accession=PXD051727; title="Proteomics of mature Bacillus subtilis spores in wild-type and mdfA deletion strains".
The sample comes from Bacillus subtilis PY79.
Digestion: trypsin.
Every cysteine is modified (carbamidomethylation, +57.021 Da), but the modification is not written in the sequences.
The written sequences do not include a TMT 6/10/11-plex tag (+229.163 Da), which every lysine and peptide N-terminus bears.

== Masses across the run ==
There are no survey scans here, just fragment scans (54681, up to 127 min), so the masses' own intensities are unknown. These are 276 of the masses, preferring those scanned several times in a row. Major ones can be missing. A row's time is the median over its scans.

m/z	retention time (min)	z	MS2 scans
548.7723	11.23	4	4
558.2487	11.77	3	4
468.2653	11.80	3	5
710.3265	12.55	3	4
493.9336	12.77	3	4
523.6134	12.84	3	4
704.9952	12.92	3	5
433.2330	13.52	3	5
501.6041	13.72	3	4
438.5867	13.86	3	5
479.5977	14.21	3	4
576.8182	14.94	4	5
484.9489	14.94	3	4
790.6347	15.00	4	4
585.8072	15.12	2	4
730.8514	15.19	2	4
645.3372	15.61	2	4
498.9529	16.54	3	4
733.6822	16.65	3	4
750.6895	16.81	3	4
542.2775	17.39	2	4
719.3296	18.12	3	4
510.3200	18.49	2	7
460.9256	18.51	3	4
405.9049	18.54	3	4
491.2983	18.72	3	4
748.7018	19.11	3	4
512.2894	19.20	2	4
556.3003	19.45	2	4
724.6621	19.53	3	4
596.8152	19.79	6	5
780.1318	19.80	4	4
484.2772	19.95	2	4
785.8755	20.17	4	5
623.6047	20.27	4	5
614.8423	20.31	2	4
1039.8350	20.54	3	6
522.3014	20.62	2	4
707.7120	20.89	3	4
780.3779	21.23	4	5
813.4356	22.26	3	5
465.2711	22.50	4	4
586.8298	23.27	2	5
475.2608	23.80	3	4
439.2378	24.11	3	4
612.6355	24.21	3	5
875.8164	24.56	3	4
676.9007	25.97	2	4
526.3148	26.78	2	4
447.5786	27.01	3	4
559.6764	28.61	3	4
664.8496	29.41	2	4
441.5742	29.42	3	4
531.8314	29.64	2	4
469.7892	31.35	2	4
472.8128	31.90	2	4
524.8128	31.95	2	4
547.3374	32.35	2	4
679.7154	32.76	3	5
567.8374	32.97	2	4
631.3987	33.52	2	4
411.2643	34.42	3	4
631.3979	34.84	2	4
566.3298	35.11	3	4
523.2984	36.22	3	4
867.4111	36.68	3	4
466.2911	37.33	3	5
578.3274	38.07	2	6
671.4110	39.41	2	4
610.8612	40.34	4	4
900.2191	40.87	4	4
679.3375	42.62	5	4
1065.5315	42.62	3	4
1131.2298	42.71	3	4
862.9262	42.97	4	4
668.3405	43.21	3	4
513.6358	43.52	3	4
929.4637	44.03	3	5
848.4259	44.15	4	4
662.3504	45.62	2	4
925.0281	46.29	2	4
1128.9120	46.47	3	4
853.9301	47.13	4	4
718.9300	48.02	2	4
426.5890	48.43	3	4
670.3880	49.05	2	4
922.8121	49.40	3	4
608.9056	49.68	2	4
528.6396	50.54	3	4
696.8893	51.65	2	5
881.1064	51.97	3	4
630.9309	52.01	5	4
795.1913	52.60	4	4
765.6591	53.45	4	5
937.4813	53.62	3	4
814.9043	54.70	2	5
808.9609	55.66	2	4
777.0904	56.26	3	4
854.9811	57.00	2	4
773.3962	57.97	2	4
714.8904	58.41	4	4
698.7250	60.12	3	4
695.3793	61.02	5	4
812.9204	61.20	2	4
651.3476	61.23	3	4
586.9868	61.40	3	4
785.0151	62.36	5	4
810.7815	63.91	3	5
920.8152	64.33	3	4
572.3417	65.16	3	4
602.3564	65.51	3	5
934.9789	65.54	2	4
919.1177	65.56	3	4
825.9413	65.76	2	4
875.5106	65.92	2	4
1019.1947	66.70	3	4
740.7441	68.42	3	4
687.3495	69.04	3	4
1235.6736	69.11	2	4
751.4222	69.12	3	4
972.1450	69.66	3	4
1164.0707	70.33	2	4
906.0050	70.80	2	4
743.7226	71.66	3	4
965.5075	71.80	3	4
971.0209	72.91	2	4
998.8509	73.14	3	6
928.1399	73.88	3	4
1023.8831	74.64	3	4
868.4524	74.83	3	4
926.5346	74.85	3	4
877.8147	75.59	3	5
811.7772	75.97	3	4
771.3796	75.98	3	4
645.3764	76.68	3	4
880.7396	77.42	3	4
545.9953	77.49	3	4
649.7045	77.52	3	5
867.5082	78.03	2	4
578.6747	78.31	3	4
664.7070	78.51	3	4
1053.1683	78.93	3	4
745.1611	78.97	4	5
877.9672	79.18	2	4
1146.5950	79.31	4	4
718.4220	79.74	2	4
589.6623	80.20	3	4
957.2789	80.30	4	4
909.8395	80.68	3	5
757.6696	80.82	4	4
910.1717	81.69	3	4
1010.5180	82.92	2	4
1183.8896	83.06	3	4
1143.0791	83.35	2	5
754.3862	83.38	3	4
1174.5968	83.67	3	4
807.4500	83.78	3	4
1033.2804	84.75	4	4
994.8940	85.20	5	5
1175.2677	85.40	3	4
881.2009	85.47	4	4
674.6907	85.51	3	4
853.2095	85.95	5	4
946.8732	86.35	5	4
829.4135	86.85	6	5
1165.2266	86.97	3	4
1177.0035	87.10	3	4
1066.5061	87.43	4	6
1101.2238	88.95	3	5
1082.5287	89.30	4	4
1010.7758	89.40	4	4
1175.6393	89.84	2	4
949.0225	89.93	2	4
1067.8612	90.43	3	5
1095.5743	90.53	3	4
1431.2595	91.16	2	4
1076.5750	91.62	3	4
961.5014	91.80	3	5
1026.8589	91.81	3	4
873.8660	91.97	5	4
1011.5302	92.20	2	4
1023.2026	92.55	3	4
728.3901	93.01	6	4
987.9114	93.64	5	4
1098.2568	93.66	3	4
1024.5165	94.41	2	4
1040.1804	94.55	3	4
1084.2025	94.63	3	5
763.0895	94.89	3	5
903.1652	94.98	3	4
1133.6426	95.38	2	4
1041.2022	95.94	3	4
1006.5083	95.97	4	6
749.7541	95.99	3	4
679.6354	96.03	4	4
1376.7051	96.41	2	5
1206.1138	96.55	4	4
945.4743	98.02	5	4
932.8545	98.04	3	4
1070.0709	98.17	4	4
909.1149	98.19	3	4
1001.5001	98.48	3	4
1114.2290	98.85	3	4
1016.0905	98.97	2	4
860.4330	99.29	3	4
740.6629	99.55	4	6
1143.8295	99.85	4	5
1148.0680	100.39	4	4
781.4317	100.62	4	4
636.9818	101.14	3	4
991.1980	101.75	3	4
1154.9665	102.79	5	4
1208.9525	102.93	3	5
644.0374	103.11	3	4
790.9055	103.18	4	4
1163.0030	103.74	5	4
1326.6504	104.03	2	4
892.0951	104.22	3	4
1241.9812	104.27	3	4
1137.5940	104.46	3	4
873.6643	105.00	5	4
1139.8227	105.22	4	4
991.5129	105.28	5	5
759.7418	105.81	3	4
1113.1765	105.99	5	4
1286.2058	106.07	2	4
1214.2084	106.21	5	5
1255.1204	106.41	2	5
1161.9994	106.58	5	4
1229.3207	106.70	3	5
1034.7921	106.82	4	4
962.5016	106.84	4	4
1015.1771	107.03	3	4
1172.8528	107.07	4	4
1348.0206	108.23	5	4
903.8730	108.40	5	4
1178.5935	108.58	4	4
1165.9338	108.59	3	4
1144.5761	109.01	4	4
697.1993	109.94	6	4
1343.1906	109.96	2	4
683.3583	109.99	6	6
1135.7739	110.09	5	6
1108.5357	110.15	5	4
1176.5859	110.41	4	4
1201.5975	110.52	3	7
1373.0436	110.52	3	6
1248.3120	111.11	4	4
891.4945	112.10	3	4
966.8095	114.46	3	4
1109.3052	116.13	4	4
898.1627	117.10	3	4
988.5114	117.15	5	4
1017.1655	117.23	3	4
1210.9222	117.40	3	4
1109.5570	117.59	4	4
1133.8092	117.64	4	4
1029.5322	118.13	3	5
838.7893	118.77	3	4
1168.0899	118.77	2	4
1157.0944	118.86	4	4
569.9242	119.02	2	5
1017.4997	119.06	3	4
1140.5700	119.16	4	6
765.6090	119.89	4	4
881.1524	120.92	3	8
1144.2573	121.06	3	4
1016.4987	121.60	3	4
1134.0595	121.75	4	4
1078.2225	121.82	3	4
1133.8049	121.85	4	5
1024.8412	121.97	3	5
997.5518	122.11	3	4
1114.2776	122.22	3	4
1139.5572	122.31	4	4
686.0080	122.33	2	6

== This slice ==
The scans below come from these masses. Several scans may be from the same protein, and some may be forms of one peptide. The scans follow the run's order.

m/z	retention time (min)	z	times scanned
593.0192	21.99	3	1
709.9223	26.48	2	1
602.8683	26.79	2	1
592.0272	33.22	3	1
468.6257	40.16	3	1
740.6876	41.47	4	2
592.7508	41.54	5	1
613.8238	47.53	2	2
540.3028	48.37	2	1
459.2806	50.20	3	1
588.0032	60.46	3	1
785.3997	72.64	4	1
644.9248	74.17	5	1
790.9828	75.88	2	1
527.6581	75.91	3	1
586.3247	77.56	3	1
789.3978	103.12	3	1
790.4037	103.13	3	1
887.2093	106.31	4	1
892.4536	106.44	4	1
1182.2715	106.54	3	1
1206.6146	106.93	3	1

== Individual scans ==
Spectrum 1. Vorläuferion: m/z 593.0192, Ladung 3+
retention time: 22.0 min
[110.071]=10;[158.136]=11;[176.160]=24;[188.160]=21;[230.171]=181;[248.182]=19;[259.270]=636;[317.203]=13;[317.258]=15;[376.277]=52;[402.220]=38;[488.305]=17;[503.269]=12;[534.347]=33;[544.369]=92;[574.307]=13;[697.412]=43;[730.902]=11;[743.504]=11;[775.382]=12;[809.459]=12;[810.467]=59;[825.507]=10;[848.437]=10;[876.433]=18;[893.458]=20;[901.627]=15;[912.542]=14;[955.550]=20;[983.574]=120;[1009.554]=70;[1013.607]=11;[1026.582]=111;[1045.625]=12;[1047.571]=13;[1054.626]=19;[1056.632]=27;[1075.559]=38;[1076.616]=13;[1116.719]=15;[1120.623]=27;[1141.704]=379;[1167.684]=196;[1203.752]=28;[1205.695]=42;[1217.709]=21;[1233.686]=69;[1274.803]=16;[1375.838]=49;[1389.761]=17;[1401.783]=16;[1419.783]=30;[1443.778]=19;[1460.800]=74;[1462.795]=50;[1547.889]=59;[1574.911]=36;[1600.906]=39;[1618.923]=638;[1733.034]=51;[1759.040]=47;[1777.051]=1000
Match: GDTASGGTKPAK (prob. 0.90)
Protein: Elongation factor P (efp, P49778)
Fragment assignments:
m/z 1777.051: parent
m/z 230.171: cleaved tag
m/z 544.369: y3
m/z 1233.686: b9
m/z 376.277: y1
m/z 1375.838: y10
m/z 1205.695: a9
m/z 402.220: b2
m/z 1203.752: y8
m/z 876.433: b8
m/z 1401.783: b11
m/z 1116.719: y7
m/z 901.627: y4
m/z 574.307: b4
m/z 775.382: b7
m/z 503.269: b3
m/z 848.437: a8

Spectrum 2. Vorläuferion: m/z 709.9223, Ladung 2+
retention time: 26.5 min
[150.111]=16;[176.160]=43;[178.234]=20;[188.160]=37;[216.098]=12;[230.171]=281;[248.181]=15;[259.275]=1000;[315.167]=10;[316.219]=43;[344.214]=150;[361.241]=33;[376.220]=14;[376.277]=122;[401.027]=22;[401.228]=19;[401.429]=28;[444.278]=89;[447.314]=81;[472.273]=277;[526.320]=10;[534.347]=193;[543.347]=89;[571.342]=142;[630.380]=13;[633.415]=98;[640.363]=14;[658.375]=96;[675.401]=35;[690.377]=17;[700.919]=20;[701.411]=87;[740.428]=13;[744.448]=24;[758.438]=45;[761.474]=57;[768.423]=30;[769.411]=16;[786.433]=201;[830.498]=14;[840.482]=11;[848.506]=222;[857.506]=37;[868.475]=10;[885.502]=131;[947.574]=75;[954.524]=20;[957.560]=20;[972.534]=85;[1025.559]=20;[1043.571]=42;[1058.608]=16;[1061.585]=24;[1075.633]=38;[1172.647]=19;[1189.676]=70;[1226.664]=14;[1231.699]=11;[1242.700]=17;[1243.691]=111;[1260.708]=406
Match: NQVSQVSAK (prob. 0.99)
Protein: Carbamoyl phosphate synthase pyrimidine-specific small chain (pyrAA, P25993)
Fragment assignments:
m/z 230.171: cleaved tag
m/z 472.273: b2
m/z 848.506: y6
m/z 786.433: b5
m/z 534.347: y3
m/z 344.214: b1
m/z 571.342: b3
m/z 885.502: b6
m/z 376.277: y1
m/z 633.415: y4
m/z 658.375: b4
m/z 444.278: a2
m/z 543.347: a3
m/z 701.411: parent-NH3^2+
m/z 972.534: b7
m/z 447.314: y2
m/z 947.574: y7
m/z 761.474: y5
m/z 758.438: a5
m/z 316.219: a1
m/z 1043.571: b8
m/z 1075.633: y8
m/z 857.506: a6
m/z 768.423: b5-H2O
m/z 744.448: y5-NH3
m/z 700.919: parent-H2O^2+
m/z 1025.559: b8-H2O
m/z 954.524: b7-H2O
m/z 1058.608: y8-NH3
m/z 769.411: b5-NH3
m/z 830.498: y6-H2O
m/z 640.363: b4-H2O
m/z 630.380: a4
m/z 216.098: internal-SQ
m/z 315.167: internal-QVS
m/z 868.475: b6-NH3

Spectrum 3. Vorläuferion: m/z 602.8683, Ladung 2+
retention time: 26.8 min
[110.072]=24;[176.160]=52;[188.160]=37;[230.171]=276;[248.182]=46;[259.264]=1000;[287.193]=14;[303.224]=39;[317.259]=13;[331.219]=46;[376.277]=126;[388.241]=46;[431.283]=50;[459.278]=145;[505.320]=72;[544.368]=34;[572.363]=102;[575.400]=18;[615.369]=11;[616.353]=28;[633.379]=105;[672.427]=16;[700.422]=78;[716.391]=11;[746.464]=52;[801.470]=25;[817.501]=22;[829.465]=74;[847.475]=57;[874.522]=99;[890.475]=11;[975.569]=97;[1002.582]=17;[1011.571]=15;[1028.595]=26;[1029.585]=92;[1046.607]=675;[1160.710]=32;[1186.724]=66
Match: TGAIQEK (prob. 0.99)
Protein: Elongation factor P (efp, P49778)
Fragment assignments:
m/z 230.171: cleaved tag
m/z 459.278: b3
m/z 376.277: y1
m/z 633.379: y3
m/z 572.363: b4
m/z 874.522: y6
m/z 700.422: b5
m/z 829.465: b6
m/z 505.320: y2
m/z 746.464: y4
m/z 431.283: a3
m/z 388.241: b2
m/z 331.219: b1
m/z 303.224: a1
m/z 544.368: a4
m/z 616.353: y3-NH3
m/z 801.470: a6
m/z 817.501: y5
m/z 672.427: a5
m/z 615.369: y3-H2O

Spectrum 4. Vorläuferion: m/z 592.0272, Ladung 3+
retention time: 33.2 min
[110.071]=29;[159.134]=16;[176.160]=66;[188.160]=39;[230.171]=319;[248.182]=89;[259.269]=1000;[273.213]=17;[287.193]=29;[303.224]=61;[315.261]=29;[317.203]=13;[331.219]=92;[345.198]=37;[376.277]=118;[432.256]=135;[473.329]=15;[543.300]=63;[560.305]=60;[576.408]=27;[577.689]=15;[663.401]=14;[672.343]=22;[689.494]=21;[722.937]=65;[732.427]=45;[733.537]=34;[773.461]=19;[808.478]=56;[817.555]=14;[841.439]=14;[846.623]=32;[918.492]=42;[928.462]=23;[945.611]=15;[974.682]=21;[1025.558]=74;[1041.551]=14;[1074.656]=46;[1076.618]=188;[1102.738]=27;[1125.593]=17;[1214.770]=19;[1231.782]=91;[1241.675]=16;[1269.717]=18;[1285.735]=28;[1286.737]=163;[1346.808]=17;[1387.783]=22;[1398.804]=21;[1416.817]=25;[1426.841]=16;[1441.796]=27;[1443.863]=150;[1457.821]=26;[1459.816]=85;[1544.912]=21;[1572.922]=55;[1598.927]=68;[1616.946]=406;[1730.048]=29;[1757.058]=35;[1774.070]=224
Match: TPDEQQLKK (prob. 0.99)
Protein: ATP-dependent protease PrkA (prkA, P39134)
Fragment assignments:
m/z 230.171: cleaved tag
m/z 1774.070: parent
m/z 1443.863: y8
m/z 376.277: y1
m/z 331.219: b1
m/z 1231.782: y6
m/z 543.300: b3
m/z 303.224: a1
m/z 733.537: y2
m/z 846.623: y3
m/z 1102.738: y5
m/z 928.462: b6
m/z 672.343: b4
m/z 974.682: y4
m/z 1398.804: b8
m/z 1346.808: y7
m/z 1426.841: y8-NH3
m/z 1041.551: b7

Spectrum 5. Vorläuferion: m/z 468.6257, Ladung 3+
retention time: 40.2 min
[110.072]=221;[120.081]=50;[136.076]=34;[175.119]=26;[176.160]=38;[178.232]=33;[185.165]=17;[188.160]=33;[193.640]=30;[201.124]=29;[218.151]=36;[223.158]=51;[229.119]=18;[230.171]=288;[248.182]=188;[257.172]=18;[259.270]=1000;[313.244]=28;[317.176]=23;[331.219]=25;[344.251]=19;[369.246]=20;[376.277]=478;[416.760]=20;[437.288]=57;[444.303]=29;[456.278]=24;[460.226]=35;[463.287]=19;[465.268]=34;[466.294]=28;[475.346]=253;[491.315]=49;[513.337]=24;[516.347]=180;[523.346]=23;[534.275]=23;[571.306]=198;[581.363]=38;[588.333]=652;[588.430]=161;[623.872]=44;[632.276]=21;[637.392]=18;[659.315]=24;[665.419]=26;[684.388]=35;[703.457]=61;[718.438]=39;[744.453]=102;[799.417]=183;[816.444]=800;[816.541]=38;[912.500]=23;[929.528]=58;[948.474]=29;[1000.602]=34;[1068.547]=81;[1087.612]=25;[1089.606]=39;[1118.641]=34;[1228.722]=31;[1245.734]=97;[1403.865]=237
Match: RSDIDLVK (prob. 0.99)
Protein: ATP-dependent protease PrkA (prkA, P39134)
Fragment assignments:
m/z 816.444: b5
m/z 588.333: b3
m/z 376.277: y1
m/z 230.171: cleaved tag
m/z 475.346: y2
m/z 1403.865: parent
m/z 571.306: b3-NH3
m/z 799.417: b5-NH3
m/z 588.430: y3
m/z 703.457: y4
m/z 929.528: b6
m/z 816.541: y5
m/z 684.388: b4-NH3
m/z 465.268: b6^2+
m/z 193.640: b1^2+
m/z 201.124: internal-DI-CO
m/z 456.278: b2-NH3
m/z 912.500: b6-NH3
m/z 229.119: internal-DI

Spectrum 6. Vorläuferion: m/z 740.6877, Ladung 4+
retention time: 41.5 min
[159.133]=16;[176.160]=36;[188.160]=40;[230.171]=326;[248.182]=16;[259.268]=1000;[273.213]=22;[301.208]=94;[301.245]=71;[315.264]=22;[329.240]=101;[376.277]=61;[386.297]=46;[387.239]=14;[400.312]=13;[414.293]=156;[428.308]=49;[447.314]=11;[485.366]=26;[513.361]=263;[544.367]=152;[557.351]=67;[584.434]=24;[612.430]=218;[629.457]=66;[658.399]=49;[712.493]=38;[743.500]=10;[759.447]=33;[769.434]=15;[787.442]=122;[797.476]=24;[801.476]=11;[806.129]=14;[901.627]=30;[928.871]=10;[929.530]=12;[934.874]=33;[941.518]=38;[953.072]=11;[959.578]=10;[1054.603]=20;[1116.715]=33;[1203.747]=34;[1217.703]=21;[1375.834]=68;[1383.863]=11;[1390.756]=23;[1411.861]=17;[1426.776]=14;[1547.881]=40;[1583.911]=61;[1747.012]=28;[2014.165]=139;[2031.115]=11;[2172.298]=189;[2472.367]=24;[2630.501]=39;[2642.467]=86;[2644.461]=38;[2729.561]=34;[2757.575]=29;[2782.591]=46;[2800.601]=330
Match: VVETEPGIKGDTASGGTKPAK with an M+1 precursor (prob. 0.99)
Protein: Elongation factor P (efp, P49778)
Fragment assignments:
m/z 230.171: cleaved tag
m/z 2172.298: y16
m/z 544.367: y3
m/z 787.442: b5
m/z 329.240: b1
m/z 301.245: a1
m/z 1375.834: y10
m/z 557.351: b3
m/z 376.277: y1
m/z 1583.911: b11
m/z 658.399: b4
m/z 428.308: b2
m/z 1547.881: y12
m/z 2630.501: y20
m/z 941.518: b7
m/z 1203.747: y8
m/z 1116.715: y7
m/z 759.447: a5
m/z 901.627: y4
m/z 797.476: internal-PGIKGD
m/z 1054.603: b8
m/z 1411.861: b9
m/z 769.434: b5-H2O
m/z 400.312: a2
m/z 447.314: y2
m/z 801.476: y18^3+
m/z 953.072: y13^2+
m/z 1383.863: a9

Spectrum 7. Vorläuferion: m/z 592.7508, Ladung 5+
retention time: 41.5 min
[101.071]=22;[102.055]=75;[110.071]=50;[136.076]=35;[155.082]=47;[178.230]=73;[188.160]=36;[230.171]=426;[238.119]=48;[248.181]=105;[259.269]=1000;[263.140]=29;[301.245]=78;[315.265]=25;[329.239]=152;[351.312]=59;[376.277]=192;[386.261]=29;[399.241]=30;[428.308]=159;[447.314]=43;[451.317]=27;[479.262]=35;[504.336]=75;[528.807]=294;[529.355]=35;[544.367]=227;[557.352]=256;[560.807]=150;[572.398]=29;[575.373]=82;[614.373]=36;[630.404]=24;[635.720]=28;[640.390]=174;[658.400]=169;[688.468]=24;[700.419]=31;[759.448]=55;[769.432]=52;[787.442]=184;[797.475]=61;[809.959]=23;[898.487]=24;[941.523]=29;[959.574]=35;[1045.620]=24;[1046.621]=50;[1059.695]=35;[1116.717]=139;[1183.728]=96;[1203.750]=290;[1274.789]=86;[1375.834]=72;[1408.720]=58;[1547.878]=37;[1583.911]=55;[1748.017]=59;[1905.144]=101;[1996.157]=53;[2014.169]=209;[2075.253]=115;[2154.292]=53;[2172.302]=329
Match: VVETEPGIKGDTASGGTKPAK with an M+1 precursor (prob. 0.99)
Protein: Elongation factor P (efp, P49778)
Fragment assignments:
m/z 230.171: cleaved tag
m/z 2172.302: y16
m/z 1203.750: y8
m/z 557.352: b3
m/z 544.367: y3
m/z 376.277: y1
m/z 787.442: b5
m/z 640.390: b4-H2O
m/z 658.400: b4
m/z 428.308: b2
m/z 329.239: b1
m/z 1116.717: y7
m/z 2075.253: y15
m/z 1905.144: y13
m/z 1274.789: y9
m/z 301.245: a1
m/z 102.055: imm. E
m/z 1375.834: y10
m/z 797.475: internal-PGIKGD
m/z 1583.911: b11
m/z 759.448: a5
m/z 2154.292: y16-H2O
m/z 769.432: b5-H2O
m/z 155.082: internal-PG
m/z 447.314: y2
m/z 1547.878: y12
m/z 1059.695: y6
m/z 529.355: a3
m/z 941.523: b7
m/z 635.720: y13^3+
m/z 451.317: y4^2+
m/z 630.404: a4

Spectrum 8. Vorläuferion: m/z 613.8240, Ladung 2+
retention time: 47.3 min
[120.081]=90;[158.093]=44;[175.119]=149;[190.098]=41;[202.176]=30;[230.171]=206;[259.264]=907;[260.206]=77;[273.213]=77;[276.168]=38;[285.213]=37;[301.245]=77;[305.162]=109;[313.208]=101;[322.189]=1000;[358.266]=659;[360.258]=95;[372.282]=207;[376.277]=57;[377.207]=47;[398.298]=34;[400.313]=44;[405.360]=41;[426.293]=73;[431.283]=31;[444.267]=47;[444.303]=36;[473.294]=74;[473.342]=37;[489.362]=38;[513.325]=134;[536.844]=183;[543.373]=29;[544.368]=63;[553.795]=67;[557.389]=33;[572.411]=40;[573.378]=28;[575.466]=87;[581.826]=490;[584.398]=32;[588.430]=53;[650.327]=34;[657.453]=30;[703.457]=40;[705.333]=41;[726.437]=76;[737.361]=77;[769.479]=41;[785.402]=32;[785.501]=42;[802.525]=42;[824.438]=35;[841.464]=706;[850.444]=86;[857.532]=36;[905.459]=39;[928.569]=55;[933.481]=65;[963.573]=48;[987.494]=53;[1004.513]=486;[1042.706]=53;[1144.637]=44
Match: M[+15.9949]ISVNDFR (prob. 0.99)
Protein: Elongation factor P (efp, P49778)
Fragment assignments:
m/z 322.189: y2
m/z 841.464: b6-CH4SO
m/z 581.826: parent-CH4SO^2+
m/z 230.171: cleaved tag
m/z 175.119: y1
m/z 513.325: b3-CH4SO
m/z 305.162: y2-NH3
m/z 120.081: imm. F
m/z 850.444: y7
m/z 737.361: y6
m/z 726.437: b5-CH4SO
m/z 426.293: b2-CH4SO
m/z 377.207: b1
m/z 158.093: y1-NH3
m/z 905.459: b6
m/z 650.327: y5

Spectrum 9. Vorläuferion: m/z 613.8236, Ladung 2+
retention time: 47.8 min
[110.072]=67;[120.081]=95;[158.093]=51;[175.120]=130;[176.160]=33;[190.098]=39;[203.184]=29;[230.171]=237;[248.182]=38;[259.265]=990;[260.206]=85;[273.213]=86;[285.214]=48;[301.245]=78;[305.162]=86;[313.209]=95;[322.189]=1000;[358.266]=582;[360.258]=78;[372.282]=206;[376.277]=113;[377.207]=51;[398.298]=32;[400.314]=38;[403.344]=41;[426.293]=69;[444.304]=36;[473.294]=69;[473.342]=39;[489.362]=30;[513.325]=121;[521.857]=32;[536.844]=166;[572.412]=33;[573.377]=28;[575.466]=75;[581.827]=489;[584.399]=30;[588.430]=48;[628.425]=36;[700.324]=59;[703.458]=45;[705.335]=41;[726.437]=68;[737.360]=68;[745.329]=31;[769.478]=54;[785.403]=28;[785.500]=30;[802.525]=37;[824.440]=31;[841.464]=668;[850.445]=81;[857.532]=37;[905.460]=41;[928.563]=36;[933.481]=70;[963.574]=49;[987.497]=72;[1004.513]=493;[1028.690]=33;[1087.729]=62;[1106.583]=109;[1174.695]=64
Same precursor as scan 8. The peaks in common include that scan's b1, b6, y1, y2, y6 and y7.
Match: M[+15.9949]ISVNDFR (prob. 0.99)
Protein: Elongation factor P (efp, P49778)
Fragment assignments:
m/z 322.189: y2
m/z 841.464: b6-CH4SO
m/z 581.827: parent-CH4SO^2+
m/z 230.171: cleaved tag
m/z 175.120: y1
m/z 513.325: b3-CH4SO
m/z 120.081: imm. F
m/z 305.162: y2-NH3
m/z 850.445: y7
m/z 426.293: b2-CH4SO
m/z 737.360: y6
m/z 726.437: b5-CH4SO
m/z 377.207: b1
m/z 158.093: y1-NH3
m/z 905.460: b6

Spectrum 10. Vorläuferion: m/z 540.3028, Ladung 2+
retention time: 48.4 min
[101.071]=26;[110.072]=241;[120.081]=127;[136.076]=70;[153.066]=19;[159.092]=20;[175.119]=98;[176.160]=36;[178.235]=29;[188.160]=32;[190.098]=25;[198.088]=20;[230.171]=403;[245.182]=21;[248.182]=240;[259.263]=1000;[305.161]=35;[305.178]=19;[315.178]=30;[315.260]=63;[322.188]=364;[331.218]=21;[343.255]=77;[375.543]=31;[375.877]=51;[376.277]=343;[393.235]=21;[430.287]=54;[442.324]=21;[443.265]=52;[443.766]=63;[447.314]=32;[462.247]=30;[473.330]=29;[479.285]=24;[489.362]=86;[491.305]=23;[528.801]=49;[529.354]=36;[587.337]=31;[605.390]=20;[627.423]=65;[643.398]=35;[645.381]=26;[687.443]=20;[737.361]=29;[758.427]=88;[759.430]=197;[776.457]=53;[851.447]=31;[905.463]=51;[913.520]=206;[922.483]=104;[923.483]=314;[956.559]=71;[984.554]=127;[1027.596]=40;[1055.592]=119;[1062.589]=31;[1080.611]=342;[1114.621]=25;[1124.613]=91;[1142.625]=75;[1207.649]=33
Relative to scan 9, the neutral mass is about 147.04 Da lighter. Recurring here: that scan's y1, y2 and y6. Shifted by that mass: scan 9's b6 to 758.427 (b5 here).
Match: ISVNDFR (prob. 0.90)
Protein: Elongation factor P (efp, P49778)
Fragment assignments:
m/z 230.171: cleaved tag
m/z 322.188: y2
m/z 120.081: imm. F
m/z 175.119: y1
m/z 758.427: b5
m/z 343.255: b1
m/z 315.260: a1
m/z 430.287: b2
m/z 529.354: b3
m/z 305.161: y2-NH3
m/z 643.398: b4
m/z 737.361: y6

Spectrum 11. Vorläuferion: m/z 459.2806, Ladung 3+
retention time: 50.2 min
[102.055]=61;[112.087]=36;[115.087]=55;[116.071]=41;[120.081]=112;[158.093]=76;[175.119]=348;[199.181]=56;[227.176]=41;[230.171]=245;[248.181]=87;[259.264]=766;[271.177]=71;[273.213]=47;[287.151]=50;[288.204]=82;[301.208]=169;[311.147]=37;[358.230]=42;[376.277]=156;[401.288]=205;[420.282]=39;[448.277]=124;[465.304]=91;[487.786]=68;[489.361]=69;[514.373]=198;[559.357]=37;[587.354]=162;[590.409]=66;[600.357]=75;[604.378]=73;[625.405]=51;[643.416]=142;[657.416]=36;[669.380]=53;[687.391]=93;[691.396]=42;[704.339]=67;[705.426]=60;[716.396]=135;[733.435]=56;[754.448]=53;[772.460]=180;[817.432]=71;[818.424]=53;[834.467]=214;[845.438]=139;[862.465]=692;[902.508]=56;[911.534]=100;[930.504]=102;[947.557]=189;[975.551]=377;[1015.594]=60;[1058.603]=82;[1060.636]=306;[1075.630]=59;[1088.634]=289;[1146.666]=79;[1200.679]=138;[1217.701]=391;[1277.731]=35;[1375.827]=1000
Match: AFREEILIR (prob. 0.99)
Protein: ATP-dependent protease PrkA (prkA, P39134)
Fragment assignments:
m/z 1375.827: parent
m/z 862.465: b5
m/z 975.551: b6
m/z 175.119: y1
m/z 1060.636: a7
m/z 1088.634: b7
m/z 230.171: cleaved tag
m/z 834.467: a5
m/z 401.288: y3
m/z 514.373: y4
m/z 947.557: a6
m/z 772.460: y6
m/z 301.208: b1
m/z 587.354: b3-NH3
m/z 643.416: y5
m/z 845.438: b5-NH3
m/z 716.396: b4-NH3
m/z 448.277: b2
m/z 120.081: imm. F
m/z 911.534: y7-NH3
m/z 288.204: y2
m/z 1058.603: y8-NH3
m/z 158.093: y1-NH3
m/z 604.378: b3
m/z 271.177: y2-NH3
m/z 102.055: imm. E
m/z 1075.630: y8
m/z 199.181: internal-IL-CO
m/z 754.448: y6-H2O
m/z 625.405: y5-H2O
m/z 273.213: a1
m/z 227.176: internal-IL
m/z 420.282: a2
m/z 112.087: imm. R-NH3

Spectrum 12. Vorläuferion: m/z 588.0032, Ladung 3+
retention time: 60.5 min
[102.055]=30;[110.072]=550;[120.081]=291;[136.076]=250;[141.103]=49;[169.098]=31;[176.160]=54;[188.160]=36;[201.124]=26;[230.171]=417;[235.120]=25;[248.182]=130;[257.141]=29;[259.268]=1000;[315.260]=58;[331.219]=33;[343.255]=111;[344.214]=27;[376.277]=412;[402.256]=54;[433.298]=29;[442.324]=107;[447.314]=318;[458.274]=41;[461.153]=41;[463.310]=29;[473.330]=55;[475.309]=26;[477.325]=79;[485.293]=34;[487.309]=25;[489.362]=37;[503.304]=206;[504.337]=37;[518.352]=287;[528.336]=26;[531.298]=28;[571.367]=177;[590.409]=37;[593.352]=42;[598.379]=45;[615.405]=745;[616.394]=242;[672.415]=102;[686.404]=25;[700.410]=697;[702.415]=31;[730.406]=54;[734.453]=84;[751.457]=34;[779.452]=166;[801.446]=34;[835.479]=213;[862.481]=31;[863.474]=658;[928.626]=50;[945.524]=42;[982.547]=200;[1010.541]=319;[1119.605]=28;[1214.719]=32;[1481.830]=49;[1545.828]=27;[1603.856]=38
Match: LVEEYFHPAAK (prob. 0.99)
Protein: ATP-dependent protease PrkA (prkA, P39134)
Fragment assignments:
m/z 615.405: y4
m/z 700.410: b4
m/z 863.474: b5
m/z 110.072: imm. H
m/z 230.171: cleaved tag
m/z 376.277: y1
m/z 1010.541: b6
m/z 447.314: y2
m/z 120.081: imm. F
m/z 518.352: y3
m/z 136.076: imm. Y
m/z 835.479: a5
m/z 982.547: a6
m/z 571.367: b3
m/z 343.255: b1
m/z 442.324: b2
m/z 672.415: a4
m/z 315.260: a1
m/z 141.103: internal-PA-CO
m/z 598.379: y4-NH3
m/z 169.098: internal-PA
m/z 102.055: imm. E
m/z 235.120: internal-HP

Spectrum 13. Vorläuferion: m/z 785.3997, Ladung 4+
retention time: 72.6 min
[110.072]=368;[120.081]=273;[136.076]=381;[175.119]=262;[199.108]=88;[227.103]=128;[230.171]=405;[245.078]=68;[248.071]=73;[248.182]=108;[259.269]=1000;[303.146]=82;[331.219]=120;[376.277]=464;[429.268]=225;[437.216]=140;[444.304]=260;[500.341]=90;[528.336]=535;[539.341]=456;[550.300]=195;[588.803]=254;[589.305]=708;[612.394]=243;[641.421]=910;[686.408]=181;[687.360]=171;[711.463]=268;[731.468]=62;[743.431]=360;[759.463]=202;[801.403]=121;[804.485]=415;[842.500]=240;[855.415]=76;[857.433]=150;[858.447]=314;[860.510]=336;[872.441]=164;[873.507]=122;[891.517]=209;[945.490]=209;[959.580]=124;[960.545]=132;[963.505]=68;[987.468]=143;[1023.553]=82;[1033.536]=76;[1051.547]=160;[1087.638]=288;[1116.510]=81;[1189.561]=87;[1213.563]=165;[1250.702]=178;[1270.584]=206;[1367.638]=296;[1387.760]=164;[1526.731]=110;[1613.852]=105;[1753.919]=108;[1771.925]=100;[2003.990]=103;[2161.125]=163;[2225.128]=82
Match: TLPAFTVQYHPEASPGPEDANHLFDR (prob. 0.90)
Protein: Carbamoyl phosphate synthase pyrimidine-specific small chain (pyrAA, P25993)
Fragment assignments:
m/z 230.171: cleaved tag
m/z 136.076: imm. Y
m/z 110.072: imm. H
m/z 860.510: b6
m/z 1367.638: y12
m/z 1087.638: b8
m/z 120.081: imm. F
m/z 175.119: y1
m/z 444.304: b2
m/z 612.394: b4
m/z 842.500: b6-H2O
m/z 1270.584: y11
m/z 759.463: b5
m/z 550.300: y4
m/z 1250.702: b9
m/z 687.360: y5
m/z 1213.563: y10
m/z 1387.760: b10
m/z 872.441: y7
m/z 987.468: y8
m/z 437.216: y3
m/z 959.580: b7
m/z 801.403: y6
m/z 331.219: b1
m/z 1753.919: b14-H2O
m/z 1613.852: b12
m/z 1771.925: b14
m/z 1116.510: y9
m/z 855.415: y7-NH3
m/z 963.505: b16^2+
m/z 731.468: a5

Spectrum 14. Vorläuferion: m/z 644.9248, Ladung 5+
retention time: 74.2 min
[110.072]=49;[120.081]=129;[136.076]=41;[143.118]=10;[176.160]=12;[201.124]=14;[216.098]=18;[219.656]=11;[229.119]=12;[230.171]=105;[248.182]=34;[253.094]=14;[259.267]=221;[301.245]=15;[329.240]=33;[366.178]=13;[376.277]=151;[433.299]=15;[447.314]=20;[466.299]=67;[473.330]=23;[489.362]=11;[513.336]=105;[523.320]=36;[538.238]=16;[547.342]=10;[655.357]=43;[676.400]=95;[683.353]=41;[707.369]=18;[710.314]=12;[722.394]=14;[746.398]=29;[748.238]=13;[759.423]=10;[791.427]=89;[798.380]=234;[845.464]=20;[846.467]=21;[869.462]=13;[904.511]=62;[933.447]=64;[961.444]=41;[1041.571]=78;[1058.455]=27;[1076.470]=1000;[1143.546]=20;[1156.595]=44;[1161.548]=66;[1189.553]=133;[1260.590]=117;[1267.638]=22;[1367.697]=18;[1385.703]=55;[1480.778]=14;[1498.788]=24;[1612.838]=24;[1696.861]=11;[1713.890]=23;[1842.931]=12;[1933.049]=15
Match: VHGCDYDIAVFTNLTQDHLDYHK with an M+1 precursor (prob. 0.99)
Protein: UDP-N-acetylmuramoyl-L-alanyl-D-glutamate--2,6-diaminopimelate ligase (murE, Q03523)
Fragment assignments:
m/z 1076.470: b7
m/z 798.380: b5
m/z 376.277: y1
m/z 1189.553: b8
m/z 120.081: imm. F
m/z 1260.590: b9
m/z 230.171: cleaved tag
m/z 513.336: y2
m/z 676.400: y3
m/z 791.427: y4
m/z 1041.571: y6
m/z 466.299: b2
m/z 933.447: a6
m/z 904.511: y5
m/z 1385.703: y9
m/z 110.072: imm. H
m/z 1156.595: y7
m/z 655.357: a4
m/z 961.444: b6
m/z 136.076: imm. Y
m/z 683.353: b4
m/z 523.320: b3
m/z 329.240: b1
m/z 1058.455: b7-H2O
m/z 1498.788: y10
m/z 1612.838: y11
m/z 1713.890: y12
m/z 1267.638: y8-NH3
m/z 1367.697: y9-H2O
m/z 216.098: internal-TN
m/z 301.245: a1
m/z 253.094: internal-DH
m/z 1480.778: y10-H2O
m/z 201.124: internal-DI-CO
m/z 366.178: internal-DHL
m/z 1842.931: y13-H2O
m/z 229.119: internal-DI
m/z 1696.861: y12-NH3

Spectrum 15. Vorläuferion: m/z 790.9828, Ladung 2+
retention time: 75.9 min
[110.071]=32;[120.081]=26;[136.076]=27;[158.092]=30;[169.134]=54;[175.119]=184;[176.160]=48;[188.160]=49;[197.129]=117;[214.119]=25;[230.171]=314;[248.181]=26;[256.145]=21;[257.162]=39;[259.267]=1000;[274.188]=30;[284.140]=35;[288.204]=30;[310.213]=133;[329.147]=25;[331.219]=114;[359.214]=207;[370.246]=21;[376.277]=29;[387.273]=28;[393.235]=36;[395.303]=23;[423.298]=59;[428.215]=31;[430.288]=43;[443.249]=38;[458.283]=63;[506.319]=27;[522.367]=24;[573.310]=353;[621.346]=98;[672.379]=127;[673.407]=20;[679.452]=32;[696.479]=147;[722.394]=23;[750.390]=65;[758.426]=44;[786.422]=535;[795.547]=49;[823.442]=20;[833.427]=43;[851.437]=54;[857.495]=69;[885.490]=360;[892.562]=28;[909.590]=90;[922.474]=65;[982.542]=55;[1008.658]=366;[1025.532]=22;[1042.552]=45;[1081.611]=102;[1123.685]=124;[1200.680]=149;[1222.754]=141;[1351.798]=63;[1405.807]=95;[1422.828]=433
Match: EVDVNVPVIIVR (prob. 0.99)
Protein: UDP-N-acetylmuramoyl-L-alanyl-D-glutamate--2,6-diaminopimelate ligase (murE, Q03523)
Fragment assignments:
m/z 786.422: b5
m/z 1008.658: y9
m/z 885.490: b6
m/z 573.310: b3
m/z 230.171: cleaved tag
m/z 359.214: b1
m/z 175.119: y1
m/z 696.479: y6
m/z 1222.754: y11
m/z 310.213: internal-PVI
m/z 672.379: b4
m/z 1123.685: y10
m/z 197.129: internal-VP
m/z 331.219: a1
m/z 1081.611: b8
m/z 909.590: y8
m/z 857.495: a6
m/z 458.283: b2
m/z 423.298: internal-PVII
m/z 982.542: b7
m/z 169.134: internal-VP-CO
m/z 795.547: y7
m/z 758.426: a5
m/z 430.288: a2
m/z 257.162: y2-NH3
m/z 679.452: y6-NH3
m/z 428.215: internal-VDVN
m/z 158.092: y1-NH3
m/z 274.188: y2
m/z 387.273: y3
m/z 892.562: y8-NH3
m/z 329.147: internal-DVN
m/z 214.119: internal-VN
m/z 522.367: internal-PVIIV
m/z 370.246: y3-NH3

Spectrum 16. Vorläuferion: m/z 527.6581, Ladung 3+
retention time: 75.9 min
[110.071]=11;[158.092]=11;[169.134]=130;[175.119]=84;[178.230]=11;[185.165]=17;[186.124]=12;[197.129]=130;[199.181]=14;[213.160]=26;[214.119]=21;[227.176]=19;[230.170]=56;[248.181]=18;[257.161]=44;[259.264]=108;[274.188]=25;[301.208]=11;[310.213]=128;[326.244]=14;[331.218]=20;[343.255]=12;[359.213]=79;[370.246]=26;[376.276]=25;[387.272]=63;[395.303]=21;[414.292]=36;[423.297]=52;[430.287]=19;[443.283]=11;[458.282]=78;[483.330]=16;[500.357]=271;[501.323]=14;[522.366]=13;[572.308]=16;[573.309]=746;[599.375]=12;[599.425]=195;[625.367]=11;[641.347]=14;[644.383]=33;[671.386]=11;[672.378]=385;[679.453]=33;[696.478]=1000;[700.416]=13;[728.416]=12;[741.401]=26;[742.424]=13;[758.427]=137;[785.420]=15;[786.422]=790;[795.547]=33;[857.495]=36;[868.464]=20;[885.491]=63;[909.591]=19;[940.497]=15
The same neutral mass as scan 15, at another charge and at about the same time. The peaks in common include scan 15's b5, b6, y1, y2, y3, y6, y7 and y8.
Match: EVDVNVPVIIVR (prob. 0.99)
Protein: UDP-N-acetylmuramoyl-L-alanyl-D-glutamate--2,6-diaminopimelate ligase (murE, Q03523)
Fragment assignments:
m/z 696.478: y6
m/z 786.422: b5
m/z 573.309: b3
m/z 672.378: b4
m/z 500.357: y4
m/z 599.425: y5
m/z 758.427: a5
m/z 169.134: internal-VP-CO
m/z 197.129: internal-VP
m/z 310.213: internal-PVI
m/z 175.119: y1
m/z 359.213: b1
m/z 458.282: b2
m/z 885.491: b6
m/z 387.272: y3
m/z 230.170: cleaved tag
m/z 423.297: internal-PVII
m/z 257.161: y2-NH3
m/z 857.495: a6
m/z 795.547: y7
m/z 644.383: a4
m/z 679.453: y6-NH3
m/z 370.246: y3-NH3
m/z 213.160: internal-VI
m/z 274.188: y2
m/z 214.119: internal-VN
m/z 331.218: a1
m/z 868.464: b6-NH3
m/z 227.176: internal-II
m/z 430.287: a2
m/z 909.591: y8
m/z 185.165: internal-VI-CO
m/z 483.330: y4-NH3
m/z 326.244: internal-VII
m/z 199.181: internal-II-CO
m/z 522.366: internal-PVIIV
m/z 186.124: internal-VN-CO
m/z 158.092: y1-NH3

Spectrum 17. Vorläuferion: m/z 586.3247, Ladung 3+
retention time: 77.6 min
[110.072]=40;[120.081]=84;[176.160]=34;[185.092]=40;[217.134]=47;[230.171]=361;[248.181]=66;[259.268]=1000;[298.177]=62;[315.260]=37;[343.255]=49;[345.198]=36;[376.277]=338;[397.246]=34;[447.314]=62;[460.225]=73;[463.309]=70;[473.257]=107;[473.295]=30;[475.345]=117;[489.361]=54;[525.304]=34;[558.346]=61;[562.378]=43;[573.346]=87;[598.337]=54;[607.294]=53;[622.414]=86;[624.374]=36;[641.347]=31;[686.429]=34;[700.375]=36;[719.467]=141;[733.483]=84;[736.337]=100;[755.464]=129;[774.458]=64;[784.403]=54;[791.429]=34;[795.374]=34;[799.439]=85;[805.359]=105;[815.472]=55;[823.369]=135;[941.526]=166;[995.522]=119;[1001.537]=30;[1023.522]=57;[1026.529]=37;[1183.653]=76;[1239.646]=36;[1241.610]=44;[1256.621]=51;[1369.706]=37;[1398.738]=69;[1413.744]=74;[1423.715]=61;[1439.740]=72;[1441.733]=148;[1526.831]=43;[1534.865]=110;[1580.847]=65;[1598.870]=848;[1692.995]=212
Match: DDFESITPFVK with an M+1 precursor (prob. 0.99)
Protein: Carbamoyl phosphate synthase pyrimidine-specific small chain (pyrAA, P25993)
Fragment assignments:
m/z 230.171: cleaved tag
m/z 376.277: y1
m/z 719.467: y4
m/z 823.369: b5
m/z 475.345: y2
m/z 805.359: b5-H2O
m/z 736.337: b4
m/z 622.414: y3
m/z 120.081: imm. F
m/z 460.225: b2
m/z 607.294: b3
m/z 345.198: b1
m/z 795.374: a5

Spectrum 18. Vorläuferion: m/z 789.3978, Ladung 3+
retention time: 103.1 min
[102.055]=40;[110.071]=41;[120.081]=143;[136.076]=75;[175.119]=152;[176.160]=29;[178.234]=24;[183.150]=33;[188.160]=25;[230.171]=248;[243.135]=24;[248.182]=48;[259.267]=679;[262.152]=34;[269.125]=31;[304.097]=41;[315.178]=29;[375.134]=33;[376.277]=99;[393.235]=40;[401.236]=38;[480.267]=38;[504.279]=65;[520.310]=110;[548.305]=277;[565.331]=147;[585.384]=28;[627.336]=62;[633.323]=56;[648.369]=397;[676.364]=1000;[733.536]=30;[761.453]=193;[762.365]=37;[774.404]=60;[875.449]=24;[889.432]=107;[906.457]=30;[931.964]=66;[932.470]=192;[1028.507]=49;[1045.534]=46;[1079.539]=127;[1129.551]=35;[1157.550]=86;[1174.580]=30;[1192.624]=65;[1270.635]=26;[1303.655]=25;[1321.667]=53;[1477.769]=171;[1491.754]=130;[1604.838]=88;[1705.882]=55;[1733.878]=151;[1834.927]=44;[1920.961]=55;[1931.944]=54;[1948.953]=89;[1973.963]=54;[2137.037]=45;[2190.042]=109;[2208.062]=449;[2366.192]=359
Match: YSFFDRELFGLEESLER (prob. 0.99)
Protein: ATP-dependent protease PrkA (prkA, P39134)
Fragment assignments:
m/z 2366.192: parent
m/z 230.171: cleaved tag
m/z 932.470: y8
m/z 1477.769: y12
m/z 175.119: y1
m/z 1733.878: b12
m/z 120.081: imm. F
m/z 1491.754: b10
m/z 1079.539: y9
m/z 889.432: b5
m/z 1604.838: b11
m/z 1157.550: b7-NH3
m/z 136.076: imm. Y
m/z 931.964: b13^2+
m/z 504.279: y4
m/z 1192.624: y10
m/z 627.336: b3
m/z 774.404: b4
m/z 633.323: y5
m/z 1705.882: a12
m/z 1931.944: b14-H2O
m/z 1973.963: y16
m/z 1321.667: y11
m/z 1028.507: b6-NH3
m/z 1045.534: b6
m/z 102.055: imm. E
m/z 393.235: b1
m/z 480.267: b2
m/z 762.365: y6
m/z 1174.580: b7
m/z 1270.635: b8-NH3
m/z 1303.655: y11-H2O
m/z 875.449: y7

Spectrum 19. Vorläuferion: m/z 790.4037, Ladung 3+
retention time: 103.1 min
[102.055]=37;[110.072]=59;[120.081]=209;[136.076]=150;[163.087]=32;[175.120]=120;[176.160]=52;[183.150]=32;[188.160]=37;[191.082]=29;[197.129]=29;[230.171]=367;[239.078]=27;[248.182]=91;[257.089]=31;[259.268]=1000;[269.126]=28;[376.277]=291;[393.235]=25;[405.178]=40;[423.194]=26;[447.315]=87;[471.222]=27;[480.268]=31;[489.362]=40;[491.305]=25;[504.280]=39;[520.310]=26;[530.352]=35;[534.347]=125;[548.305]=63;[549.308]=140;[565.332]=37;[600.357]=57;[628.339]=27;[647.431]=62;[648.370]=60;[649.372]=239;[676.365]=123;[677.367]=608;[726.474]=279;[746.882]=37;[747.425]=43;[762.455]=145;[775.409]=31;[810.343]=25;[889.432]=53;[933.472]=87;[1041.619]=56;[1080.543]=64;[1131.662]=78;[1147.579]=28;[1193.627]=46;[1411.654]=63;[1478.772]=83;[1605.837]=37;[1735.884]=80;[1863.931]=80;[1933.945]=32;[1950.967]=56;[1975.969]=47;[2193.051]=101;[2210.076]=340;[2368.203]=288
Match: YSFFDRELFGLEESLER with an M+3 precursor (prob. 0.55)
Protein: ATP-dependent protease PrkA (prkA, P39134), if the peptide is right
Fragment assignments:
m/z 230.171: cleaved tag
m/z 120.081: imm. F
m/z 136.076: imm. Y
m/z 175.120: y1
m/z 889.432: b5
m/z 504.280: y4
m/z 102.055: imm. E
m/z 480.268: b2
m/z 393.235: b1

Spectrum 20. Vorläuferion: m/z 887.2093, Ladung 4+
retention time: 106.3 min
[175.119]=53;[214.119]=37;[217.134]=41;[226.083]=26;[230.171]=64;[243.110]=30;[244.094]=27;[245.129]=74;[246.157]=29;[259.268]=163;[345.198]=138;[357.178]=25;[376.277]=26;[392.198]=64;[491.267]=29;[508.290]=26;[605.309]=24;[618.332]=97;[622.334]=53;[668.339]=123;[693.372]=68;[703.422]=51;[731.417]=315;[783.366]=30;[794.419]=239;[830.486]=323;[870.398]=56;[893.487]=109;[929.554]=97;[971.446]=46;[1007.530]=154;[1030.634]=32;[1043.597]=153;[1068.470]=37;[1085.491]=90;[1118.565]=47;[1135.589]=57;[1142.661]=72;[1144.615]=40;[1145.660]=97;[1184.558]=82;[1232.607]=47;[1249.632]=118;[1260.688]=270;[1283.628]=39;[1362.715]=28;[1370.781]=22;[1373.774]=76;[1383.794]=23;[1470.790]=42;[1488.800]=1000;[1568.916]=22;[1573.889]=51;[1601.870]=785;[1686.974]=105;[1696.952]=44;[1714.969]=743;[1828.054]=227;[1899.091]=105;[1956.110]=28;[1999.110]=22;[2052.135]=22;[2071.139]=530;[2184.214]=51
Match: TETGLVVNVPFFVNEGDTLVVNTSDGSYVSR with an M+1 precursor (prob. 0.85)
Protein: Elongation factor P (efp, P49778)
Fragment assignments:
m/z 830.486: b6
m/z 731.417: b5
m/z 1043.597: b8
m/z 668.339: y6
m/z 618.332: b4
m/z 929.554: b7
m/z 1085.491: y10
m/z 1184.558: y11
m/z 1142.661: b9
m/z 230.171: cleaved tag
m/z 392.198: internal-PFF
m/z 870.398: y8
m/z 175.119: y1
m/z 703.422: a5
m/z 971.446: y9
m/z 1283.628: y12
m/z 1068.470: y10-NH3
m/z 783.366: y7
m/z 491.267: internal-VPFF
m/z 605.309: internal-PFFVN

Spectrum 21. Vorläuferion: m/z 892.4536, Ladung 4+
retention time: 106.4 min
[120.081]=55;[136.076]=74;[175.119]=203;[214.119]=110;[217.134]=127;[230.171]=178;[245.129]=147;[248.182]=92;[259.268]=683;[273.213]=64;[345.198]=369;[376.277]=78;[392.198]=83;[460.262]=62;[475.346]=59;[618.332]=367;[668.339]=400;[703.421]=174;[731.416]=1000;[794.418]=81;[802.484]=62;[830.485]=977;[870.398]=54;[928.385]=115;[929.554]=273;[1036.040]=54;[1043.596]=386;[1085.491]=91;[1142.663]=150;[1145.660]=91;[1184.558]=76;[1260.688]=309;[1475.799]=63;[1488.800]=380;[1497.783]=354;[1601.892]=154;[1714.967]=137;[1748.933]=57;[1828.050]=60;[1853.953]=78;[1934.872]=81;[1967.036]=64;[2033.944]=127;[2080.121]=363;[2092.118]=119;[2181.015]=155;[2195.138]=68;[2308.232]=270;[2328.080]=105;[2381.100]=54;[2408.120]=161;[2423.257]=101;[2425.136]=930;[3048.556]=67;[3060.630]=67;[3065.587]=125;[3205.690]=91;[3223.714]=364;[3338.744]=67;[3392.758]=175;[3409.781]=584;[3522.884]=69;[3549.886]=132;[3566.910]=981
Match: TETGLVVNVPFFVNEGDTLVVNTSDGSYVSR and a sodium ion in place of a proton (+21.982 Da), position not fixed by the fragments (prob. 0.90)
Protein: Elongation factor P (efp, P49778)
Fragment assignments:
m/z 731.416: b5
m/z 830.485: b6
m/z 2425.136: y22
m/z 668.339: y6
m/z 1043.596: b8
m/z 618.332: b4
m/z 929.554: b7
m/z 175.119: y1
m/z 230.171: cleaved tag
m/z 703.421: a5
m/z 2408.120: y22-NH3
m/z 2181.015: y20
m/z 1142.663: b9
m/z 245.129: internal-PF
m/z 217.134: internal-PF-CO
m/z 2033.944: y19
m/z 214.119: internal-VN
m/z 2328.080: y21
m/z 1085.491: y10
m/z 392.198: internal-PFF
m/z 1934.872: y18
m/z 1184.558: y11
m/z 136.076: imm. Y
m/z 802.484: a6
m/z 460.262: b2
m/z 120.081: imm. F
m/z 870.398: y8

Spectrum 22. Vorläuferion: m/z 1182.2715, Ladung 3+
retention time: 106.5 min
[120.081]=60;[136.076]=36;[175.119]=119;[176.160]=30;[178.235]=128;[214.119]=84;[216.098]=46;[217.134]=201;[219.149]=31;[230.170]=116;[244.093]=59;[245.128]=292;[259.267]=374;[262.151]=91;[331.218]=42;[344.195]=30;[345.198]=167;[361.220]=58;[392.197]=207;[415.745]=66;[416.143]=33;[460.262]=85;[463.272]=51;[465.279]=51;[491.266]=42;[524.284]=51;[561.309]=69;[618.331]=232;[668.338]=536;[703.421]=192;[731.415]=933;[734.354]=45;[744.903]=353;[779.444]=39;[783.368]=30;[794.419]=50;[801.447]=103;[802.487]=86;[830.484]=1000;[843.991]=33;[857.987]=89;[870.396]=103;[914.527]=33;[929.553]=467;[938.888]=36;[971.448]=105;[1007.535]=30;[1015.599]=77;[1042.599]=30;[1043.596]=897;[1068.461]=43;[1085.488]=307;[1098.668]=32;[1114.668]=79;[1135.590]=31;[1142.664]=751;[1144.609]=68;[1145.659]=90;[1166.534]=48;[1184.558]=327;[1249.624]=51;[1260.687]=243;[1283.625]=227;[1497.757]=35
Relative to scan 21, the neutral mass is about 21.99 Da lighter. Recurring here: scan 21's b7, b8, b9, y1, y6, y8, y10 and y11.
Match: TETGLVVNVPFFVNEGDTLVVNTSDGSYVSR (prob. 0.99)
Protein: Elongation factor P (efp, P49778)
Fragment assignments:
m/z 830.484: b6
m/z 731.415: b5
m/z 1043.596: b8
m/z 1142.664: b9
m/z 668.338: y6
m/z 929.553: b7
m/z 1184.558: y11
m/z 1085.488: y10
m/z 245.128: internal-PF
m/z 618.331: b4
m/z 1283.625: y12
m/z 392.197: internal-PFF
m/z 217.134: internal-PF-CO
m/z 703.421: a5
m/z 175.119: y1
m/z 230.170: cleaved tag
m/z 971.448: y9
m/z 870.396: y8
m/z 262.151: y2
m/z 802.487: a6
m/z 460.262: b2
m/z 214.119: internal-VN
m/z 1114.668: a9
m/z 1015.599: a8
m/z 561.309: b3
m/z 120.081: imm. F
m/z 244.093: internal-NE
m/z 361.220: y3
m/z 524.284: y4
m/z 216.098: internal-NT
m/z 734.354: internal-PFFVNE
m/z 1068.461: y10-NH3
m/z 491.266: internal-VPFF
m/z 331.218: b1
m/z 136.076: imm. Y
m/z 1497.757: y14
m/z 416.143: internal-NEGD
m/z 783.368: y7
m/z 344.195: y3-NH3

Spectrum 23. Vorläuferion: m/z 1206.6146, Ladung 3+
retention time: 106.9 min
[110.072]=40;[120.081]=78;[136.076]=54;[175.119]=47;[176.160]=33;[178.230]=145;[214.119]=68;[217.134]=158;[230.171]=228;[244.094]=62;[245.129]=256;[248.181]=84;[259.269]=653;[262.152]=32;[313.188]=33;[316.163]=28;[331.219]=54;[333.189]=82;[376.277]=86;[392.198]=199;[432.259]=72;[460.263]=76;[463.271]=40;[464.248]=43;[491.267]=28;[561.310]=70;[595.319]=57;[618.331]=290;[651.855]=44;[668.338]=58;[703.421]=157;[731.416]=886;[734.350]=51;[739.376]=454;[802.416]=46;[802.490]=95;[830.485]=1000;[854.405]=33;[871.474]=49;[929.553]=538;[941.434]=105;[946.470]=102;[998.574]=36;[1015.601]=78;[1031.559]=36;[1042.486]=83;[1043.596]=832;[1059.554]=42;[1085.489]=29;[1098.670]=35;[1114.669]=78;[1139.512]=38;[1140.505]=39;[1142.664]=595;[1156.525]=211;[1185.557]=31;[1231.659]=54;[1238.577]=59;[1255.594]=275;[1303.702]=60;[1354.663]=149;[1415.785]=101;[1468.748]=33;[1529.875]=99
Match: TETGLVVNVPFFVN[+0.9840]EGDTLVVNTSDGSYVSRA with an M+1 precursor (prob. 0.55); TETGLVVNVPFFVNEGDTLVVNTSDGSYVSRA with an M+2 precursor (prob. 0.35)
Deamidation and a 13C precursor both add about 1 Da.
Protein: Elongation factor P (efp, P49778)
Fragment assignments (first sequence):
m/z 830.485: b6
m/z 731.416: b5
m/z 1043.596: b8
m/z 1142.664: b9
m/z 929.553: b7
m/z 739.376: y7
m/z 618.331: b4
m/z 1255.594: y12
m/z 245.129: internal-PF
m/z 230.171: cleaved tag
m/z 1156.525: y11
m/z 392.198: internal-PFF
m/z 217.134: internal-PF-CO
m/z 703.421: a5
m/z 1354.663: y13
m/z 941.434: y9
m/z 802.490: a6
m/z 1042.486: y10
m/z 333.189: y3
m/z 1015.601: a8
m/z 1114.669: a9
m/z 120.081: imm. F
m/z 460.263: b2
m/z 432.259: y4
m/z 561.310: b3
m/z 214.119: internal-VN
m/z 1238.577: y12-NH3
m/z 595.319: y5
m/z 136.076: imm. Y
m/z 331.219: b1
m/z 854.405: y8
m/z 313.188: internal-VVN
m/z 316.163: y3-NH3
m/z 491.267: internal-VPFF

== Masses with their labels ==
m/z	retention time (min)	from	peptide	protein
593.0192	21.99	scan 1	GDTASGGTKPAK	efp
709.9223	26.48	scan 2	NQVSQVSAK	pyrAA
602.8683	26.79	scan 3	TGAIQEK	efp
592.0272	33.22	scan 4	TPDEQQLKK	prkA
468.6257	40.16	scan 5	RSDIDLVK	prkA
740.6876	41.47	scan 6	VVETEPGIKGDTASGGTKPAK with an M+1 precursor	efp
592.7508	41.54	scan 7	VVETEPGIKGDTASGGTKPAK with an M+1 precursor	efp
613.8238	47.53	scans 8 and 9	M[+15.9949]ISVNDFR	efp
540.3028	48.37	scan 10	ISVNDFR	efp
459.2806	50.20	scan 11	AFREEILIR	prkA
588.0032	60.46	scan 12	LVEEYFHPAAK	prkA
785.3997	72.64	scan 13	TLPAFTVQYHPEASPGPEDANHLFDR	pyrAA
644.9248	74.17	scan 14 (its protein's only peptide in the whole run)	VHGCDYDIAVFTNLTQDHLDYHK with an M+1 precursor	murE (rests on one peptide)
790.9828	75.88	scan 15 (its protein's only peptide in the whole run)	EVDVNVPVIIVR	murE (rests on one peptide)
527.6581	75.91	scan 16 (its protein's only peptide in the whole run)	EVDVNVPVIIVR	murE (rests on one peptide)
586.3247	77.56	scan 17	DDFESITPFVK with an M+1 precursor	pyrAA
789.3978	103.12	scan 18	YSFFDRELFGLEESLER	prkA
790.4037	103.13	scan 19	YSFFDRELFGLEESLER with an M+3 precursor (uncertain)	prkA, if the peptide is right
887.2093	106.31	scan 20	TETGLVVNVPFFVNEGDTLVVNTSDGSYVSR with an M+1 precursor	efp
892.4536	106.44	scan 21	TETGLVVNVPFFVNEGDTLVVNTSDGSYVSR plus a sodium ion in place of a proton (+21.982 Da), site not determined	efp
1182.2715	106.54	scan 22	TETGLVVNVPFFVNEGDTLVVNTSDGSYVSR	efp
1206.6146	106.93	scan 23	TETGLVVNVPFFVN[+0.9840]EGDTLVVNTSDGSYVSRA with an M+1 precursor (uncertain)	efp

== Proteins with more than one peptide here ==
- Scans 1, 3, 6, 7, 8, 9, 10, 20, 21, 22 and 23: 7 peptides of Elongation factor P (efp, P49778). These scans cover residues 1-8, 46-52 and 133-185 of its 185 residues.
- Scans 2, 13 and 17: 3 peptides of Carbamoyl phosphate synthase pyrimidine-specific small chain (pyrAA, P25993). These scans cover residues 66-76, 152-160 and 320-345 of its 364 residues.
- Scans 4, 5, 11, 12 and 18: 5 peptides of ATP-dependent protease PrkA (prkA, P39134). These scans cover residues 62-89, 369-376, 540-548 and 591-599 of its 631 residues. Scan 19 may belong here too.
- Scans 14, 15 and 16: 2 peptides of UDP-N-acetylmuramoyl-L-alanyl-D-glutamate--2,6-diaminopimelate ligase (murE, Q03523). These scans cover residues 70-81 and 187-209 of its 494 residues.